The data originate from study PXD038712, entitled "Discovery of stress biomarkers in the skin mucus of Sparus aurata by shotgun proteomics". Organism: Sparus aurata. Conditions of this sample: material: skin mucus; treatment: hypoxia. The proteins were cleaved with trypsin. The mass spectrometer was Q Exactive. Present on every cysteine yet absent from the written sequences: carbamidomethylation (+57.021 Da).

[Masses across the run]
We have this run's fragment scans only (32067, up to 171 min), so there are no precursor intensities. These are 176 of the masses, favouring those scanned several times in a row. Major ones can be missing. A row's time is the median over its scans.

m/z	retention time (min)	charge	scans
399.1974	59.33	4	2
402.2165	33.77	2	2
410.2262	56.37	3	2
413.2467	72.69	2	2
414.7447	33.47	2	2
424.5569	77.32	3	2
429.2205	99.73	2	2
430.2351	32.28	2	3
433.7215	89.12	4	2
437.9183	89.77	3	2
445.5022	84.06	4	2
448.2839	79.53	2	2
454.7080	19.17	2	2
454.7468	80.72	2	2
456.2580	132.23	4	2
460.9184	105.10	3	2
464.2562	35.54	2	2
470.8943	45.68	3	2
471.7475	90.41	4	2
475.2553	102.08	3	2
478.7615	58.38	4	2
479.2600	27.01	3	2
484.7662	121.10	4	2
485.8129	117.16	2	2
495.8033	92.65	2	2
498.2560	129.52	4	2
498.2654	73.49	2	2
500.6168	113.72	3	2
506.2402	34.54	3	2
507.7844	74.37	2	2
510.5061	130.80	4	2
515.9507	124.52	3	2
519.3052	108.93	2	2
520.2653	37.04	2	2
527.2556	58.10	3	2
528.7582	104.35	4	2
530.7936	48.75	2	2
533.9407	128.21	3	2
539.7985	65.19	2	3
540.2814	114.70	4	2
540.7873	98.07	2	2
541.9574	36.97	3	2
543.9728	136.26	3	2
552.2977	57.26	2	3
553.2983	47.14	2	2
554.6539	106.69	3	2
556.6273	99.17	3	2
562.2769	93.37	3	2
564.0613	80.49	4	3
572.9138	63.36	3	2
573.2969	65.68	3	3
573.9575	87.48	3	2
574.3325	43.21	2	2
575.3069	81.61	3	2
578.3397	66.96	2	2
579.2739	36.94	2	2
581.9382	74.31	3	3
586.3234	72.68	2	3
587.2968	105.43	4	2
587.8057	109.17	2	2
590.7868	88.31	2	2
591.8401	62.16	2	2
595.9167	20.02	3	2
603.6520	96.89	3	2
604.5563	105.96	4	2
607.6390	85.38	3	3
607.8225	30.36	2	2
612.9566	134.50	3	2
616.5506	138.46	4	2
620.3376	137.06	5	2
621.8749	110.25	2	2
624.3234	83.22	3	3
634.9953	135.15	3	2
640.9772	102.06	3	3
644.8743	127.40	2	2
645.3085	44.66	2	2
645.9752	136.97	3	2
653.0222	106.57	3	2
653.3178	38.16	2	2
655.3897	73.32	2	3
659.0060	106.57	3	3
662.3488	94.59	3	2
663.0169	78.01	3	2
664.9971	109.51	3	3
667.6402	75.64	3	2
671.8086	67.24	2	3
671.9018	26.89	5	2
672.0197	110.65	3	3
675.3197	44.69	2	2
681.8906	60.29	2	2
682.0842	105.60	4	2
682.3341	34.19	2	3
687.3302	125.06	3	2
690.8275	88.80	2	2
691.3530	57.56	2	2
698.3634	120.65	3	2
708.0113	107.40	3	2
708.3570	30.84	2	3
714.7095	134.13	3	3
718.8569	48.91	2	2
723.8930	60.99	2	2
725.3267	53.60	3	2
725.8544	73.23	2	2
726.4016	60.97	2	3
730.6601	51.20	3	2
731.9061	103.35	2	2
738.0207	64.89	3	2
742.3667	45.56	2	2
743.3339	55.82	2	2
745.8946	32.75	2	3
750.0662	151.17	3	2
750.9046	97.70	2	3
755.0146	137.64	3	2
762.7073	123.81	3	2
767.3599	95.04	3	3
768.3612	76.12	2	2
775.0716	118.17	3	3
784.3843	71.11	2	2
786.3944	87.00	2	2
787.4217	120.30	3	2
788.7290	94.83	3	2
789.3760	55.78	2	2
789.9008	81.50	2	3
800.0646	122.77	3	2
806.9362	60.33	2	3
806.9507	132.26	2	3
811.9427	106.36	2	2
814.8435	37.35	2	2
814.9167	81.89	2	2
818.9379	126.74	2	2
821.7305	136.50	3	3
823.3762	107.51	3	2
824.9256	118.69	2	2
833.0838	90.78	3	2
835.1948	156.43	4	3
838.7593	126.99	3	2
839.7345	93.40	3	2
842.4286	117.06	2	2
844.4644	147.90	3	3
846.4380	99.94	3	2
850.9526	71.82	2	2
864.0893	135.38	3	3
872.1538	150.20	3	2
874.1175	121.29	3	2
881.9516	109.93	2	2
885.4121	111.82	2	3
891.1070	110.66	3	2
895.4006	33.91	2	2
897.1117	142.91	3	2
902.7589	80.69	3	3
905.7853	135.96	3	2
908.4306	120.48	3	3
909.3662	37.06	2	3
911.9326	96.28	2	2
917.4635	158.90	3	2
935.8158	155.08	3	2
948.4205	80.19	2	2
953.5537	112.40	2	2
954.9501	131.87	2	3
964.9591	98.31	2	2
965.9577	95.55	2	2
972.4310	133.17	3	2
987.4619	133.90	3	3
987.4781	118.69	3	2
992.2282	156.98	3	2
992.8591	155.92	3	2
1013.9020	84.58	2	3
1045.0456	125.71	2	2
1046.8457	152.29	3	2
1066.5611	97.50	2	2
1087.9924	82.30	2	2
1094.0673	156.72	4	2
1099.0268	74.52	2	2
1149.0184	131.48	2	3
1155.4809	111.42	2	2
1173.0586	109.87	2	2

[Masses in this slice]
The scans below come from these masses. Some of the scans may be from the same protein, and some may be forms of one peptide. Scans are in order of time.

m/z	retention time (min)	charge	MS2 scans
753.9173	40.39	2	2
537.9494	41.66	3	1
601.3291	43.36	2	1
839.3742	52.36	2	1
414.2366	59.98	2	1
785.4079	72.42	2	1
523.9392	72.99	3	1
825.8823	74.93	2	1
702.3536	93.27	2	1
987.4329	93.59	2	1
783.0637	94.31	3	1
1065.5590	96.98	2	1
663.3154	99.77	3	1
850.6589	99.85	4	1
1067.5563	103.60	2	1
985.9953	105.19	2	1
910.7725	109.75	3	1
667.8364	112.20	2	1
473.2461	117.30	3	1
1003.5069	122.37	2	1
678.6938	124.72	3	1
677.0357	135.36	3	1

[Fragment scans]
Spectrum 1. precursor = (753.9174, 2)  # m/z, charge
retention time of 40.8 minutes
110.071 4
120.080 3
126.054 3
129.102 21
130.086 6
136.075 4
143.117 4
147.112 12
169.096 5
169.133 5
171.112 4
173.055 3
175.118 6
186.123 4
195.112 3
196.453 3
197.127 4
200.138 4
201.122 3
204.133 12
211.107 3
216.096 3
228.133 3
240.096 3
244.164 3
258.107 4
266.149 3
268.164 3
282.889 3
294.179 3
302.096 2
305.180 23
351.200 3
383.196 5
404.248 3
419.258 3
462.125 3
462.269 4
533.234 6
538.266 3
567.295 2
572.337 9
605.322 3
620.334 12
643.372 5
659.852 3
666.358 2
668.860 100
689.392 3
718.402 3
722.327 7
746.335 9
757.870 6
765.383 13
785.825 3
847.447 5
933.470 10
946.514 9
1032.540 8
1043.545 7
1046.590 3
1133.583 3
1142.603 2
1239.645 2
Marked peaks: 147.112 y1, 204.133 y2, 305.180 y3, 404.248 y4, 572.337 y6, 643.372 y7, 1043.545 y11, 1142.603 y12, 620.334 y13 2+, 668.860 y14 2+, 171.112 b2, 268.164 b3, 1032.540 b11, 129.102 y1-H2O, 130.086 y1-NH3, 186.123 y2-H2O, 659.852 y14-H2O 2+, 143.117 a2, 169.096 int AP, 169.133 int VP-CO, 195.112 int PP, 197.127 int VP, 201.122 int VT, 216.096 int SQ, 294.179 int VPP, 351.200 int PPVG
Peptide call: AVPPVGSQQAPAVTGK (0.99)

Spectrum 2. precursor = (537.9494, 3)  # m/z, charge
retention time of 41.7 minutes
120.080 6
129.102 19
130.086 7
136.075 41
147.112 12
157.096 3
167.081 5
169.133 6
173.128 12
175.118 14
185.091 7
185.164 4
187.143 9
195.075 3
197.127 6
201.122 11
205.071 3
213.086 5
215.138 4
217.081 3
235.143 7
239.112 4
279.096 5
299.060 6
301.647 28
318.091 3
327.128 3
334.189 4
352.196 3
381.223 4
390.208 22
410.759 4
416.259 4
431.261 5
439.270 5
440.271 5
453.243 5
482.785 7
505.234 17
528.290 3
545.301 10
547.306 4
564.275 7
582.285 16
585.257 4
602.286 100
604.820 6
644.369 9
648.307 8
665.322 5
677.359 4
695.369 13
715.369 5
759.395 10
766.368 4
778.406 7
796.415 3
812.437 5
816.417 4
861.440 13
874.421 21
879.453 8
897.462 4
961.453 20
Marked peaks: 175.118 y1, 390.208 y3, 505.234 y4, 602.286 y5, 301.647 y5 2+, 715.369 y6, 816.417 y7, 215.138 b2, 352.196 b3, 453.243 b4, 582.285 b5, 695.369 b6, 796.415 b7, 897.462 b8, 585.257 y5-NH3, 197.127 b2-H2O, 334.189 b3-H2O, 564.275 b5-H2O, 677.359 b6-H2O, 778.406 b7-H2O, 879.453 b8-H2O, 545.301 b10-H2O 2+, 187.143 a2, 185.091 int PD-CO, 213.086 int PD, 239.112 int TH, 327.128 int PDN
Peptide call: LTHTEITTLPDNTR (0.75)

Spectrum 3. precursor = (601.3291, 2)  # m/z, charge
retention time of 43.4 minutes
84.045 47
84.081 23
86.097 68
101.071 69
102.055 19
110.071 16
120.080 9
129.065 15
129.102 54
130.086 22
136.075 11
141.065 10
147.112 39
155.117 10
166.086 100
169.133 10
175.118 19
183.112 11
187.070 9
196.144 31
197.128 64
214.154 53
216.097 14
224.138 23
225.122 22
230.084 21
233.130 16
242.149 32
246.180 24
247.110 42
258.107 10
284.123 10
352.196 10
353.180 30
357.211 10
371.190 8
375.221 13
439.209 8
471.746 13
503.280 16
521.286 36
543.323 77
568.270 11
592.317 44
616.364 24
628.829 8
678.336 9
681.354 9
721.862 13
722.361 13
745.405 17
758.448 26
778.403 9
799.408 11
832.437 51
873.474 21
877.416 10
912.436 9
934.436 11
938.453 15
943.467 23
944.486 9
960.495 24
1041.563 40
Marked peaks: 147.112 y1, 246.180 y2, 375.221 y3, 503.280 y4, 616.364 y5, 745.405 y6, 832.437 y7, 960.495 y8, 242.149 b2, 129.102 y1-H2O, 130.086 y1-NH3, 357.211 y3-H2O, 943.467 y8-NH3, 471.746 y8-H2O 2+, 224.138 b2-H2O, 225.122 b2-NH3, 352.196 b3-H2O, 353.180 b3-NH3, 568.270 b5-H2O, 681.354 b6-H2O, 938.453 b8-H2O, 101.071 a1, 214.154 a2, 592.317 precursor-H2O 2+, 216.097 int QS, 258.107 int QE, 371.190 int ELQ, 84.045 imm E-H2O, 84.081 imm K-NH3, 86.097 imm L/I, 102.055 imm E
Peptide call: QLQSELQEVK (0.90)

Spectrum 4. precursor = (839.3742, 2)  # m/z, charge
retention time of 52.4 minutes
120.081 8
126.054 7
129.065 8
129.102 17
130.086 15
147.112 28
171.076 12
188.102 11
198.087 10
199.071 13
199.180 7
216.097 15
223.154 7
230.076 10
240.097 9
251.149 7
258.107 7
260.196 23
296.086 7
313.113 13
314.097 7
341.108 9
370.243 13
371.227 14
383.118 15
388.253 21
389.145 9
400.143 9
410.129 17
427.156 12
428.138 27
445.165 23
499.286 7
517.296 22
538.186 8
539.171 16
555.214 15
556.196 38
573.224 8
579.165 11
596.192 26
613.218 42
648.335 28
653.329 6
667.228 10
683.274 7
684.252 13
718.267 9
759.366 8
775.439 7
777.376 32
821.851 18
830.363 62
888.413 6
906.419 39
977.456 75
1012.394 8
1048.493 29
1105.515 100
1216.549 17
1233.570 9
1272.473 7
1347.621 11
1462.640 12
Marked peaks: 147.112 y1, 260.196 y2, 388.253 y3, 517.296 y4, 648.335 y5, 777.376 y6, 906.419 y7, 977.456 y8, 1048.493 y9, 1105.515 y10, 1233.570 y11, 1347.621 y12, 1462.640 y13, 216.097 b2, 445.165 b4, 573.224 b5, 129.102 y1-H2O, 130.086 y1-NH3, 370.243 y3-H2O, 371.227 y3-NH3, 499.286 y4-H2O, 759.366 y6-H2O, 888.413 y7-H2O, 1216.549 y11-NH3, 198.087 b2-H2O, 199.071 b2-NH3, 313.113 b3-H2O, 314.097 b3-NH3, 427.156 b4-H2O, 428.138 b4-NH3, 555.214 b5-H2O, 556.196 b5-NH3, 613.218 b6-NH3, 683.274 b7-H2O, 684.252 b7-NH3, 1012.394 b10-H2O, 1272.473 b12-H2O, 188.102 a2, 830.363 precursor-H2O 2+, 129.065 int GA, 230.076 int DN, 240.097 int EQ-H2O, 258.107 int EQ, 389.145 int MEQ
Peptide call: QSDNQGAAEEMEQLK (0.99)

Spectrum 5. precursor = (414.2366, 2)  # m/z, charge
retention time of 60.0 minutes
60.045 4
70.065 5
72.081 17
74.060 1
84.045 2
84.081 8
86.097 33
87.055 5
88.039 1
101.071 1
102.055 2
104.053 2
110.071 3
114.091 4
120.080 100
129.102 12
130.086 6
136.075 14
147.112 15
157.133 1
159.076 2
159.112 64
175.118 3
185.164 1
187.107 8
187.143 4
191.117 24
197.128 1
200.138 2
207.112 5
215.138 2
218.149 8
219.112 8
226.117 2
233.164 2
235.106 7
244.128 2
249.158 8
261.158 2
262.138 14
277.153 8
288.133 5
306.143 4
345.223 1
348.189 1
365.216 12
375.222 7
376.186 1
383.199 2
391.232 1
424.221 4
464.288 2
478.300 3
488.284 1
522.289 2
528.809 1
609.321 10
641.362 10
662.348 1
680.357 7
Marked peaks: 147.112 y1, 218.149 y2, 365.216 y3, 478.300 y4, 641.362 y5, 187.107 b2, 129.102 y1-H2O, 130.086 y1-NH3, 200.138 y2-H2O, 348.189 y3-NH3, 60.045 a1, 159.112 a2, 191.117 int FA-CO, 219.112 int FA, 233.164 int IF-CO, 249.158 int YI-CO, 261.158 int IF, 277.153 int YI, 424.221 int YIF, 72.081 imm V, 84.081 imm K-NH3, 86.097 imm L/I, 120.080 imm F, 136.075 imm Y
Peptide call: SVYIFAK (0.99)

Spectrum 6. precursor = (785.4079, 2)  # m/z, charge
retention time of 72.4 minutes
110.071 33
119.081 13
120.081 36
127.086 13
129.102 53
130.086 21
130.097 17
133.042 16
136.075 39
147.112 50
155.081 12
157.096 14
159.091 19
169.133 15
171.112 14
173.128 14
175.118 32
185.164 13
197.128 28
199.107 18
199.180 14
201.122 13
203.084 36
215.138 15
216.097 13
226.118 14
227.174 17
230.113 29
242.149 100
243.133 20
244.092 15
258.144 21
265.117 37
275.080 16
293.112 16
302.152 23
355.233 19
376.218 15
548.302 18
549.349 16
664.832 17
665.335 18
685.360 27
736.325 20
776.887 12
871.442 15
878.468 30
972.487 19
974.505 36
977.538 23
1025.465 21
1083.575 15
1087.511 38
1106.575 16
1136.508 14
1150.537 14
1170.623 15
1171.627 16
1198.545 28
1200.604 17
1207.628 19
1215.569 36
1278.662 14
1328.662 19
Marked peaks: 147.112 y1, 376.218 y3, 548.302 y5, 685.360 y6, 871.442 y7, 972.487 y8, 1087.511 y9, 1215.569 y10, 1328.662 y11, 664.832 y11 2+, 242.149 b3, 355.233 b4, 129.102 y1-H2O, 130.086 y1-NH3, 258.144 y2-NH3, 1198.545 y10-NH3, 776.887 precursor-NH3 2+, 110.071 imm H, 159.091 imm W, 665.335 y11 2+ isotope
Peptide call: AGIIQDTWHTATQK (0.99)

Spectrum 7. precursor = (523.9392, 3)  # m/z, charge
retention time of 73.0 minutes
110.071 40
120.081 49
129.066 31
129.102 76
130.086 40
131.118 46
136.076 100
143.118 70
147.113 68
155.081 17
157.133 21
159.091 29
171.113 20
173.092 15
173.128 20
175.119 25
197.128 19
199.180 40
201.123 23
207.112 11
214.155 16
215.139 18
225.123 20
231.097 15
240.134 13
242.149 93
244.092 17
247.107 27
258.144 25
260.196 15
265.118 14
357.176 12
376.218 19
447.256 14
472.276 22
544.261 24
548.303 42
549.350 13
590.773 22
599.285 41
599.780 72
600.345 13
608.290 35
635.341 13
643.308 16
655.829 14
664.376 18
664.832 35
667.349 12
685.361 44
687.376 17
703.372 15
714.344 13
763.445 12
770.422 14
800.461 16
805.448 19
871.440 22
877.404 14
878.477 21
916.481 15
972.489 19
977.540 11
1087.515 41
Same neutral mass as scan 6, at another charge. Shared peaks include that scan's y1, y3, y5, y6, y7, y8, y9 and y11 2+.
Marked peaks: 147.113 y1, 376.218 y3, 447.256 y4, 548.303 y5, 685.361 y6, 871.440 y7, 972.489 y8, 1087.515 y9, 544.261 y9 2+, 608.290 y10 2+, 664.832 y11 2+, 129.066 b2, 242.149 b3, 129.102 y1-H2O, 130.086 y1-NH3, 258.144 y2-NH3, 667.349 y6-H2O, 599.285 y10-H2O 2+, 599.780 y10-NH3 2+, 655.829 y11-H2O 2+, 214.155 a3, 143.118 int GI-CO, 155.081 int TA-H2O, 171.113 int GI, 173.092 int TA, 244.092 int QD, 357.176 int IQD, 110.071 imm H, 159.091 imm W
Peptide call: AGIIQDTWHTATQK (0.99)

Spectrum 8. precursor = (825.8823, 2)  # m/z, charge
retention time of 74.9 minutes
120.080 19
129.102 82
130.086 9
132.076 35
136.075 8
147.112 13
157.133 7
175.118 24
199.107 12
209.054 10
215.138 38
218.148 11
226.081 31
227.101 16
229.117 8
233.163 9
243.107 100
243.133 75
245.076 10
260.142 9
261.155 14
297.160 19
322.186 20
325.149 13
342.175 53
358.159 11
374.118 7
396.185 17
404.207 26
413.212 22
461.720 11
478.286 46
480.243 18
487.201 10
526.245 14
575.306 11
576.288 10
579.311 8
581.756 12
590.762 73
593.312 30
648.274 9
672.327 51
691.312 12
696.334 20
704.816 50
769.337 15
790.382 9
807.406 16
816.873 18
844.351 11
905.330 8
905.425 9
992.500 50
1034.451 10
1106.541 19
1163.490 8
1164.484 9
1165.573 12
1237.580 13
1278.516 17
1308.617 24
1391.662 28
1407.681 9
Marked peaks: 175.118 y1, 322.186 y2, 478.286 y3, 593.312 y4, 807.406 y6, 404.207 y6 2+, 461.720 y7 2+, 526.245 y8 2+, 590.762 y9 2+, 648.274 y10 2+, 704.816 y11 2+, 769.337 y12 2+, 243.133 b2, 844.351 b7, 575.306 y4-H2O, 576.288 y4-NH3, 691.312 y5-NH3, 790.382 y6-NH3, 1034.451 y8-NH3, 1163.490 y9-NH3, 581.756 y9-H2O 2+, 1278.516 y10-NH3, 215.138 a2, 816.873 precursor-H2O 2+, 229.117 int ID, 245.076 int DE, 358.159 int EID, 374.118 int DEE, 487.201 int EIDE, 120.080 imm F, 1164.484 y9-NH3 isotope
Peptide call: IEIDEEDVDDRFR (0.99)

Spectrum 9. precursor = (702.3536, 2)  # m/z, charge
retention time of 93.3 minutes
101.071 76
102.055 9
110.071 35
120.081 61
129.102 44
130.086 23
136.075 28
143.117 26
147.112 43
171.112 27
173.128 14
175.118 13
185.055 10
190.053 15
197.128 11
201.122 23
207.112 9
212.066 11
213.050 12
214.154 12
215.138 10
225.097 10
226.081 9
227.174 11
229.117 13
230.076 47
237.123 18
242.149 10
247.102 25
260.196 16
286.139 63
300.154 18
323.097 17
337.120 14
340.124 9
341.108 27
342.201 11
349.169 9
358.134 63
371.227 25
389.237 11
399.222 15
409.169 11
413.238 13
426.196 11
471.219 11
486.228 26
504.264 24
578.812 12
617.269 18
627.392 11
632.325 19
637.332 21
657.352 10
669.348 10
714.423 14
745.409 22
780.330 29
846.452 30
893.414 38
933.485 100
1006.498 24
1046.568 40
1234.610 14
Marked peaks: 147.112 y1, 260.196 y2, 389.237 y3, 504.264 y4, 632.325 y5, 745.409 y6, 846.452 y7, 933.485 y8, 1046.568 y9, 230.076 b2, 358.134 b3, 471.219 b4, 129.102 y1-H2O, 130.086 y1-NH3, 371.227 y3-H2O, 578.812 y10-H2O 2+, 212.066 b2-H2O, 213.050 b2-NH3, 340.124 b3-H2O, 341.108 b3-NH3, 101.071 imm Q, 102.055 imm E
Peptide call: DNQLSTLQDELK (0.99)

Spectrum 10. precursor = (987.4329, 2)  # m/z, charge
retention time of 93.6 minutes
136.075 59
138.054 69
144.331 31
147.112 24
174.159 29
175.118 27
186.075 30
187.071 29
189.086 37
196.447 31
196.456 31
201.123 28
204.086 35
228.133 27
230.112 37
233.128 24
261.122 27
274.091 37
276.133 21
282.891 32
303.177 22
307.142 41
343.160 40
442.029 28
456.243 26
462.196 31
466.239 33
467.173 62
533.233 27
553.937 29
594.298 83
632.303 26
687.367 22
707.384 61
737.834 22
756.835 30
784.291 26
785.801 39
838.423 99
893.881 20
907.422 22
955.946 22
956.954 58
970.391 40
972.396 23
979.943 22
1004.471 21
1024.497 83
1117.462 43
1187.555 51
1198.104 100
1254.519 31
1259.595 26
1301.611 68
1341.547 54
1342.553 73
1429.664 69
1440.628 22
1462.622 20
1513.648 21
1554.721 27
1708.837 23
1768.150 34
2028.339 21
Marked peaks: 147.112 y1, 307.142 y2, 467.173 y3, 784.291 y6, 970.391 y8, 1117.462 y9, 1254.519 y10, 1341.547 y11, 1440.628 y12, 187.071 b2, 462.196 b5, 533.233 b6, 632.303 b7, 1342.553 y11 isotope
Peptide call: DAFGAAVSHFSVTSECCK with an M+1 precursor (0.99)

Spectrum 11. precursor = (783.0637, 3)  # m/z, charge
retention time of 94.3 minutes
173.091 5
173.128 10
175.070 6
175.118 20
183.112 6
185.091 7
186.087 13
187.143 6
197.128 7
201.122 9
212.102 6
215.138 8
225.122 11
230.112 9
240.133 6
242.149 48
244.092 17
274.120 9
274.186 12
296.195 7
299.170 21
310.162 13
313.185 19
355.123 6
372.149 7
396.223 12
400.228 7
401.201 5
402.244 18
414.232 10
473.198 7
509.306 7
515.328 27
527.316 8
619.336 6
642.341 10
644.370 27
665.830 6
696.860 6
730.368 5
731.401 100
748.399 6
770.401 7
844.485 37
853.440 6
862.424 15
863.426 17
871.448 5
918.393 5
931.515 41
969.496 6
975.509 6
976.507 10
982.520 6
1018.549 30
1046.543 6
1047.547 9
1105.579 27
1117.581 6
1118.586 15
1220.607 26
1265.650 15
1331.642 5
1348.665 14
Marked peaks: 175.118 y1, 274.186 y2, 402.244 y3, 515.328 y4, 644.370 y5, 731.401 y6, 844.485 y7, 931.515 y8, 1018.549 y9, 1105.579 y10, 1220.607 y11, 1348.665 y12, 242.149 b2, 313.185 b3, 414.232 b4, 527.316 b5, 642.341 b6, 770.401 b7, 871.448 b8, 1331.642 y12-NH3, 665.830 y12-H2O 2+, 225.122 b2-NH3, 396.223 b4-H2O, 509.306 b5-H2O, 853.440 b8-H2O, 173.091 int AT, 173.128 int SL-CO, 175.070 int SS, 183.112 int SL-H2O, 187.143 int TL-CO, 197.128 int TL-H2O, 201.122 int SL, 212.102 int QT-H2O, 215.138 int TL, 230.112 int QT, 244.092 int DQ, 372.149 int QQD, 401.201 int ATLD, 473.198 int DQTQ
Peptide call: LQATLDQTQQDSSSLSELQVR (0.99)

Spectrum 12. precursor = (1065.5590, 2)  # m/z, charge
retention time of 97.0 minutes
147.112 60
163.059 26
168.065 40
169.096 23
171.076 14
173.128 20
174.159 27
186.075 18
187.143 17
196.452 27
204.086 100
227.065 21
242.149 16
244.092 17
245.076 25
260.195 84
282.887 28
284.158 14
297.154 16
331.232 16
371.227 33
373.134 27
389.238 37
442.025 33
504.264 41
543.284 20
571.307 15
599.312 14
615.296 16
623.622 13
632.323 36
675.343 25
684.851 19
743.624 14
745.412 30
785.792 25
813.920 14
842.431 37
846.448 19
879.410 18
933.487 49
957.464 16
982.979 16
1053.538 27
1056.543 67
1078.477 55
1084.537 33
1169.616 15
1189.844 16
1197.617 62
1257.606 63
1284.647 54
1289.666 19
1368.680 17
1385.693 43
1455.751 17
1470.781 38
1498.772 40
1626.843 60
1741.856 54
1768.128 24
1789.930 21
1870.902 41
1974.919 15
Relative to scan 9, this peptide measures about 726.41 Da heavier. Recurring here: that scan's y1, y2, y3, y4, y5, y6, y7 and y8. Moved by the same mass: that scan's b3 to 1084.537 (b9 here), b4 to 1197.617 (b10 here).
Marked peaks: 147.112 y1, 260.195 y2, 389.238 y3, 504.264 y4, 632.323 y5, 745.412 y6, 846.448 y7, 933.487 y8, 571.307 b5, 842.431 b7, 1084.537 b9, 1197.617 b10, 599.312 b10 2+, 1284.647 b11, 1385.693 b12, 1498.772 b13, 1626.843 b14, 813.920 b14 2+, 1741.856 b15, 1870.902 b16, 371.227 y3-H2O, 615.296 y5-NH3, 1368.680 b12-NH3, 173.128 a2, 1169.616 a10, 1470.781 a13, 1056.543 precursor-H2O 2+, 227.065 int DE-H2O, 242.149 int LQ, 244.092 int QD, 245.076 int DE, 373.134 int QDE
Peptide call: LSLQERDNQLSTLQDELK (0.99)

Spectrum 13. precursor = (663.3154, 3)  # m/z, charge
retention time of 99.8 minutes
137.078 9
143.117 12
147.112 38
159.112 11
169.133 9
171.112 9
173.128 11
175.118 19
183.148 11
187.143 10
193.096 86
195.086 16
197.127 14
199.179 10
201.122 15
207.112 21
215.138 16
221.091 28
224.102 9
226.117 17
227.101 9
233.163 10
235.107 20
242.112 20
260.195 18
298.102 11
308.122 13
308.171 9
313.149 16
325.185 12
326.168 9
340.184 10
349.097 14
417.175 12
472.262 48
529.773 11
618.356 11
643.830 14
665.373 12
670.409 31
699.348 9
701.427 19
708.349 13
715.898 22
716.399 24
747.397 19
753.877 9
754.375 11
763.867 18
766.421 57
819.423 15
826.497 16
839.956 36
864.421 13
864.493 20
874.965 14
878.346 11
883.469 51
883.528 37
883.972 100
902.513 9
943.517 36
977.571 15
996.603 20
Marked peaks: 147.112 y1, 618.356 y5, 747.397 y6, 943.517 y8, 472.262 y8 2+, 529.773 y9 2+, 643.830 y11 2+, 708.349 y12 2+, 298.102 b3, 699.348 y12-H2O 2+, 763.867 y13-NH3 2+
Peptide call: [Gln->pyro-Glu]-QADFQELDDPVESRVEK (0.99)

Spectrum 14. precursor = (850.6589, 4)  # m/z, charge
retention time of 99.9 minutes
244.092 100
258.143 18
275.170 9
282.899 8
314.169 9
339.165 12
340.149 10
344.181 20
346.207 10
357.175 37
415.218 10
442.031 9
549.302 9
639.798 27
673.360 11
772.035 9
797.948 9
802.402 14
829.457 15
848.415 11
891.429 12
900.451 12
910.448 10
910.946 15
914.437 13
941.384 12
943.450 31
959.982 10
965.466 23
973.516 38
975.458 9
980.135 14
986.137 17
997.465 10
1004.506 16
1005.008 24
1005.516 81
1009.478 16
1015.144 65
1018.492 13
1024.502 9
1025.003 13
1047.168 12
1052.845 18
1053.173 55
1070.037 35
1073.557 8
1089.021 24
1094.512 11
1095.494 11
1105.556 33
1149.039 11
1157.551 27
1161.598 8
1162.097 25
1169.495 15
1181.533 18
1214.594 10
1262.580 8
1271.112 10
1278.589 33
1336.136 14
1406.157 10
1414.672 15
Marked peaks: 275.170 y2, 346.207 y3, 1095.494 y9, 910.448 y15 2+, 959.982 y16 2+, 1024.502 y17 2+, 1089.021 y18 2+, 1157.551 y19 2+, 772.035 y19 3+, 1271.112 y21 2+, 914.437 y23 3+, 1414.672 y24 2+, 943.450 y24 3+, 986.137 y25 3+, 1015.144 y26 3+, 1052.845 y27 3+, 244.092 b2, 357.175 b3, 258.143 y2-NH3, 1149.039 y19-NH3 2+, 1406.157 y24-NH3 2+, 339.165 b3-H2O, 340.149 b3-NH3, 910.946 y15 2+ isotope, 1025.003 y17 2+ isotope, 1053.173 y27 3+ isotope
Peptide call: NELSQSAENLHEEVAQRQQLSEEFEQAQK (0.99)

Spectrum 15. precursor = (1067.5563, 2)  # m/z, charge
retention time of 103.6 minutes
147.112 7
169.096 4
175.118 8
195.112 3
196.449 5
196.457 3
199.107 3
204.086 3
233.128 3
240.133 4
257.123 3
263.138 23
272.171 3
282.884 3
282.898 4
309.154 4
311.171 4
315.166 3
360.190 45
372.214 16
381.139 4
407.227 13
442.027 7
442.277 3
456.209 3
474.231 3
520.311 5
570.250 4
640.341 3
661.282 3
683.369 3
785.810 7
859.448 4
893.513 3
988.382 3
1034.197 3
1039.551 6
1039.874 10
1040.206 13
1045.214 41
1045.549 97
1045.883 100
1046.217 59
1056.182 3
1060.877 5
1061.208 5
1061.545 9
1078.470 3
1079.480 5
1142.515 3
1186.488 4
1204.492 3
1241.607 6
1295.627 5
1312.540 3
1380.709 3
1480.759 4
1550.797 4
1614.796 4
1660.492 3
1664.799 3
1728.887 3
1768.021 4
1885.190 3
Marked peaks: 147.112 y1, 407.227 y3, 520.311 y4, 683.369 y5, 893.513 y7, 1380.709 y12, 1550.797 y14, 1142.515 b12, 1241.607 b13, 1614.796 b16, 199.107 b2-NH3
Peptide call: KSEPAAAVDSADVPLYLPYK (0.90)

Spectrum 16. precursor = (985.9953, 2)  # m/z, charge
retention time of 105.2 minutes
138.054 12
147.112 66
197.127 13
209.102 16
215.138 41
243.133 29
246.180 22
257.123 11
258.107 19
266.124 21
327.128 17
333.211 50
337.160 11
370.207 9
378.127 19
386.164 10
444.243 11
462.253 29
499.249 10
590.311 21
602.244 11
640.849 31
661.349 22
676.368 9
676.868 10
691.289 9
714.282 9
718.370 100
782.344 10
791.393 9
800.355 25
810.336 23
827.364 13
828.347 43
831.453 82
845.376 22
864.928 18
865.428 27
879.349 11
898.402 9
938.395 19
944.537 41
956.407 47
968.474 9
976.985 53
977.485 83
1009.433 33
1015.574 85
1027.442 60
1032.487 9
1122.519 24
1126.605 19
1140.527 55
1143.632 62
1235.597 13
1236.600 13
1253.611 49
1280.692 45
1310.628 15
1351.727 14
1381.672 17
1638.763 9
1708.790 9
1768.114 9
Marked peaks: 147.112 y1, 246.180 y2, 333.211 y3, 462.253 y4, 590.311 y5, 661.349 y6, 718.370 y7, 831.453 y8, 944.537 y9, 1015.574 y10, 1143.632 y11, 1280.692 y12, 640.849 y12 2+, 1351.727 y13, 676.368 y13 2+, 791.393 y15 2+, 864.928 y16 2+, 243.133 b2, 691.289 b6, 828.347 b7, 956.407 b8, 1027.442 b9, 1140.527 b10, 1253.611 b11, 1310.628 b12, 1381.672 b13, 1638.763 b15, 444.243 y4-H2O, 1126.605 y11-NH3, 602.244 b5-H2O, 810.336 b7-H2O, 938.395 b8-H2O, 1009.433 b9-H2O, 1122.519 b10-H2O, 1235.597 b11-H2O, 215.138 a2, 800.355 a7, 976.985 precursor-H2O 2+, 977.485 precursor-NH3 2+, 209.102 int AH, 257.123 int GAQ, 258.107 int QE, 266.124 int HQ, 337.160 int AHQ, 370.207 int LGAQ, 378.127 int FDD, 386.164 int GAQE, 676.868 y13 2+ isotope, 865.428 y16 2+ isotope, 1236.600 b11-H2O isotope
Peptide call: ELFDDAHQAILGAQESVK (0.99)

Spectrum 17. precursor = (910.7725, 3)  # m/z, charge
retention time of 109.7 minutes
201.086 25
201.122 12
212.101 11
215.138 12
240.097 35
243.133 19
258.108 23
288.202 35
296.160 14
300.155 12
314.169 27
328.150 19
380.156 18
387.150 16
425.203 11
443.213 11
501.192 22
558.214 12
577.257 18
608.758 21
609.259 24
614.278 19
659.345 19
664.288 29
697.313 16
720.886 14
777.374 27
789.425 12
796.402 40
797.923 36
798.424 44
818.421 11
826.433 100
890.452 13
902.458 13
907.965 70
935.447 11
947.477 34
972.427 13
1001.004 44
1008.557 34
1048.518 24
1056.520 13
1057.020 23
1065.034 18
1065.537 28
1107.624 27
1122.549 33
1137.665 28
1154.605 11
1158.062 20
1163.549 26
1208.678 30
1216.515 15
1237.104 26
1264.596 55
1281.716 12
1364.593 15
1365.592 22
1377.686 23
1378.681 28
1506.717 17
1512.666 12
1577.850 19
Marked peaks: 890.452 y7, 720.886 y12 2+, 797.923 y14 2+, 826.433 y15 2+, 907.965 y16 2+, 1001.004 y17 2+, 1065.034 y18 2+, 1122.549 y19 2+, 1158.062 y20 2+, 1237.104 y22 2+, 258.108 b2, 1056.520 y18-NH3 2+, 240.097 b2-H2O, 212.101 int GPG, 798.424 y14 2+ isotope, 1057.020 y18-NH3 2+ isotope, 1065.537 y18 2+ isotope
Peptide call: EQGTADQWYGPGPSLRPQNVTSWR (0.90)
Likely interfering peptide: QVQKPPMTMIPAQGSPLGQSPQLGLK (3+, m/z 911.16): 1137.665 y11, 1154.605 b10, 1281.716 y13, 1577.850 y16

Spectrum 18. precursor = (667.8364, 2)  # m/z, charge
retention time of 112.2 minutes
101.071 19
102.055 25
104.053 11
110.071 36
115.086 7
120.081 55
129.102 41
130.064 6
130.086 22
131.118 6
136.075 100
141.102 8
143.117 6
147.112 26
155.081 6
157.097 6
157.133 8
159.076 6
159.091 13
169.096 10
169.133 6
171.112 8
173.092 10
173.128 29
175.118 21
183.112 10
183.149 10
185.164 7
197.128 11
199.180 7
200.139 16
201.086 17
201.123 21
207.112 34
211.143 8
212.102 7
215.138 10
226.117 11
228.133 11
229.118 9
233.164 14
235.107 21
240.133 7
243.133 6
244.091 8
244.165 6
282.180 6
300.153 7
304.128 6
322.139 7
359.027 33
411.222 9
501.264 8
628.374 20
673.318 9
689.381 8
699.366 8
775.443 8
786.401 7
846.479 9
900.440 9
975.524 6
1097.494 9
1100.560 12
Marked peaks: 147.112 y1, 411.222 y3, 673.318 y5, 786.401 y6, 900.440 y7, 1100.560 y9, 235.107 b2, 322.139 b3, 129.102 y1-H2O, 130.086 y1-NH3, 304.128 b3-H2O, 207.112 a2, 120.081 imm F, 136.075 imm Y
Peptide call: YASLNLFDTYK (0.99)

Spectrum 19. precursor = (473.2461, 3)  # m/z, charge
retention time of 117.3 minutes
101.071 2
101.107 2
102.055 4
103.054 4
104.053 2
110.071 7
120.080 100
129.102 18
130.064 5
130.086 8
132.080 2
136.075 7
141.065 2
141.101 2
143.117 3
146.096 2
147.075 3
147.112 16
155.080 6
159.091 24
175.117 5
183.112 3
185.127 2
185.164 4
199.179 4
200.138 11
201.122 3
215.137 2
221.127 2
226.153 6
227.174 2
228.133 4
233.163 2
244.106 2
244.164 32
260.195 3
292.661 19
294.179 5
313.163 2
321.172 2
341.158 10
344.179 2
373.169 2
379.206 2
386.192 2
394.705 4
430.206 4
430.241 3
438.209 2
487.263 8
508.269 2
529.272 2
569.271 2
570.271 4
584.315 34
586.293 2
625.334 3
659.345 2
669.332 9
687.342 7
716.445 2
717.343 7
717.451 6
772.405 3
Marked peaks: 147.112 y1, 244.164 y2, 430.241 y3, 487.263 y4, 584.315 y5, 292.661 y5 2+, 430.206 b3, 529.272 b4, 586.293 b5, 687.342 b6, 129.102 y1-H2O, 130.086 y1-NH3, 226.153 y2-H2O, 569.271 b5-NH3, 669.332 b6-H2O, 101.107 a1, 659.345 a6, 155.080 int PG, 244.106 int GW, 341.158 int PGW, 373.169 int DVGT, 438.209 int PGWP, 120.080 imm F, 159.091 imm W
Peptide call: KWDVGTFPGWPK (0.99)

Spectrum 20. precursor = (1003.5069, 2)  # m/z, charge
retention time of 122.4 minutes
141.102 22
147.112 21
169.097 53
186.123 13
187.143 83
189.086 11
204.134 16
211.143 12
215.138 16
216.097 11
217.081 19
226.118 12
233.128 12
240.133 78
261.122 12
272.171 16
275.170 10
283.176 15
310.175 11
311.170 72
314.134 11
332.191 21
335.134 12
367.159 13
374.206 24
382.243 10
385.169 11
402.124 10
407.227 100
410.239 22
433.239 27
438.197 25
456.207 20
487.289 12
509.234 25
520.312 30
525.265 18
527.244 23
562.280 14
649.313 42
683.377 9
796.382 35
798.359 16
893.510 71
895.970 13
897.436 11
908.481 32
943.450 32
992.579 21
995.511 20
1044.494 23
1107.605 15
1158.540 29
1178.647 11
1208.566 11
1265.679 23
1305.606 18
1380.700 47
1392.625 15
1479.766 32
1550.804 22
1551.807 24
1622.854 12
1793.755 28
Compared with scan 15, the neutral mass is about 128.10 Da lighter. The peaks in common include scan 15's y1, y3, y4, y5, y7, y12 and y14.
Marked peaks: 147.112 y1, 310.175 y2, 407.227 y3, 520.312 y4, 683.377 y5, 893.510 y7, 992.579 y8, 1107.605 y9, 1178.647 y10, 1265.679 y11, 1380.700 y12, 1479.766 y13, 1550.804 y14, 217.081 b2, 314.134 b3, 385.169 b4, 456.207 b5, 527.244 b6, 367.159 b4-H2O, 438.197 b5-H2O, 509.234 b6-H2O, 189.086 a2, 240.133 int PAA, 311.170 int PAAA, 374.206 int PLY, 410.239 int PAAAV, 487.289 int PLYL, 525.265 int PAAAVD, 1551.807 y14 isotope
Peptide call: SEPAAAVDSADVPLYLPYK (0.99)

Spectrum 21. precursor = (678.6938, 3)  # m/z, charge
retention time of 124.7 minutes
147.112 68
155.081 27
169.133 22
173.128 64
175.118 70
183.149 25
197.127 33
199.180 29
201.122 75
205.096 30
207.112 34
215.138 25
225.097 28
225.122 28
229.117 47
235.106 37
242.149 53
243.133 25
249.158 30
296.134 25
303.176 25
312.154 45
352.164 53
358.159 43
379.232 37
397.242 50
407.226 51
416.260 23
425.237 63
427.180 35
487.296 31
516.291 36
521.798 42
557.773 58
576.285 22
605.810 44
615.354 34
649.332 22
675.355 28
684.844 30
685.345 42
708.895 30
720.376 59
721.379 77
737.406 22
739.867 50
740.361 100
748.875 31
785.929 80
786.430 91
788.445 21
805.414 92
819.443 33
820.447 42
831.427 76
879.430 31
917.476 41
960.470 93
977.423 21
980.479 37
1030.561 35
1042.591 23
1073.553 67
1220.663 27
Marked peaks: 175.118 y1, 303.176 y2, 416.260 y3, 487.296 y4, 615.354 y5, 831.427 y7, 960.470 y8, 1073.553 y9, 605.810 y10 2+, 684.844 y12 2+, 748.875 y13 2+, 805.414 y14 2+, 225.122 b2, 312.154 b3, 425.237 b4, 739.867 y13-H2O 2+, 740.361 y13-NH3 2+, 207.112 b2-H2O, 407.226 b4-H2O, 197.127 a2, 397.242 a4, 296.134 int ASH, 685.345 y12 2+ isotope
Peptide call: [Gln->pyro-Glu]-QLSLLQASHLESEQALQR (0.99)

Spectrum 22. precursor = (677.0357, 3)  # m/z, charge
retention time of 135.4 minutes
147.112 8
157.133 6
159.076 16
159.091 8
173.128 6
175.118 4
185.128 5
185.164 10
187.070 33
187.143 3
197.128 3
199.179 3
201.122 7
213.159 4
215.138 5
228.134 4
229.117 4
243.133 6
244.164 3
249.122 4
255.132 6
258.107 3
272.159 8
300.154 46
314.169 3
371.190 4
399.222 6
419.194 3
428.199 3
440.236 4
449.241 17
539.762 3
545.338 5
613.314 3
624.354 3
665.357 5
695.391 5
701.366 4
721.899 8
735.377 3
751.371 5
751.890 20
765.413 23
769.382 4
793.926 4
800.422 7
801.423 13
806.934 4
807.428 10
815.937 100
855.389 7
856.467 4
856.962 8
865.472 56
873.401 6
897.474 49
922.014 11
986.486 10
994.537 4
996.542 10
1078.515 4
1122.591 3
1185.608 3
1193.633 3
Marked peaks: 147.112 y1, 545.338 y4, 665.357 y10 2+, 721.899 y11 2+, 765.413 y12 2+, 815.937 y13 2+, 865.472 y14 2+, 922.014 y15 2+, 187.070 b2, 300.154 b3, 399.222 b4, 806.934 y13-H2O 2+, 807.428 y13-NH3 2+, 856.467 y14-H2O 2+, 856.962 y14-NH3 2+, 159.076 a2, 272.159 a3, 157.133 int AL-CO, 173.128 int VT-CO, 185.128 int AL, 185.164 int LV-CO, 201.122 int VT, 213.159 int LV, 215.138 int EL-CO, 243.133 int EL, 258.107 int QE, 371.190 int IQE
Peptide call: DALVTSIQEELRELREK (0.99)

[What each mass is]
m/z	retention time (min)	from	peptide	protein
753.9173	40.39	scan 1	AVPPVGSQQAPAVTGK	RRBP1
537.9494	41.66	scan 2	LTHTEITTLPDNTR (uncertain)	-
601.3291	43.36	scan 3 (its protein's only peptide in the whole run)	QLQSELQEVK	a variant or close relative of GTPase IMAP family member 9-like (A0A671TQK0) (rests on one peptide)
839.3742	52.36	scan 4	QSDNQGAAEEMEQLK	RRBP1
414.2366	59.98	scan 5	SVYIFAK	gstt1b
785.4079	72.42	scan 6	AGIIQDTWHTATQK	RRBP1
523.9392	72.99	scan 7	AGIIQDTWHTATQK	RRBP1
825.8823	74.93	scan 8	IEIDEEDVDDRFR	CAPN2
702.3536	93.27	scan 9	DNQLSTLQDELK	RRBP1
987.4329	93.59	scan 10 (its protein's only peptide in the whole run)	DAFGAAVSHFSVTSECCK with an M+1 precursor	GTPase IMAP family member 9-like (A0A671TQK0) (rests on one peptide)
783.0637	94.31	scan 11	LQATLDQTQQDSSSLSELQVR	RRBP1
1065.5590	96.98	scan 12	LSLQERDNQLSTLQDELK	RRBP1
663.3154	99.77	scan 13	[Gln->pyro-Glu]-QADFQELDDPVESRVEK	CAPN2
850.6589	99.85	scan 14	NELSQSAENLHEEVAQRQQLSEEFEQAQK	RRBP1
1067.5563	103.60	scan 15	KSEPAAAVDSADVPLYLPYK	RRBP1
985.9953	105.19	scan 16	ELFDDAHQAILGAQESVK	gstt1b
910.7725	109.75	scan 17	EQGTADQWYGPGPSLRPQNVTSWR	prrc2a
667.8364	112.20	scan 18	YASLNLFDTYK	prrc2a
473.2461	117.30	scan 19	KWDVGTFPGWPK	SF3A3
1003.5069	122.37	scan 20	SEPAAAVDSADVPLYLPYK	RRBP1
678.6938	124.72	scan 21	[Gln->pyro-Glu]-QLSLLQASHLESEQALQR	RRBP1
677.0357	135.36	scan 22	DALVTSIQEELRELREK	RRBP1

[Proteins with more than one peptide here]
- Scans 1, 4, 6, 7, 9, 11, 12, 14, 15, 20, 21 and 22: 11 peptides of Ribosome binding protein 1a (RRBP1, A0A671YV38). These scans cover residues 270-285, 297-316, 343-356, 530-547, 566-586, 646-663, 731-747, 905-919 and 974-1002 of its 1092 residues.
- Scans 3 and 10: 2 peptides of GTPase IMAP family member 9-like (LOC115594838, A0A671TQK0) or of its close relatives.
- Scans 5 and 16: 2 peptides of glutathione transferase (gstt1b, A0A671UWT7). These scans cover residues 16-22 and 205-222 of its 241 residues.
- Scans 8 and 13: 2 peptides of Calpain-2 catalytic subunit (CAPN2, A0A671TE09). These scans cover residues 503-532 of its 691 residues.
- Scans 17 and 18: 2 peptides of Proline-rich coiled-coil 2A (prrc2a, A0A671WYK0). These scans cover residues 18-28 and 189-212 of its 1960 residues.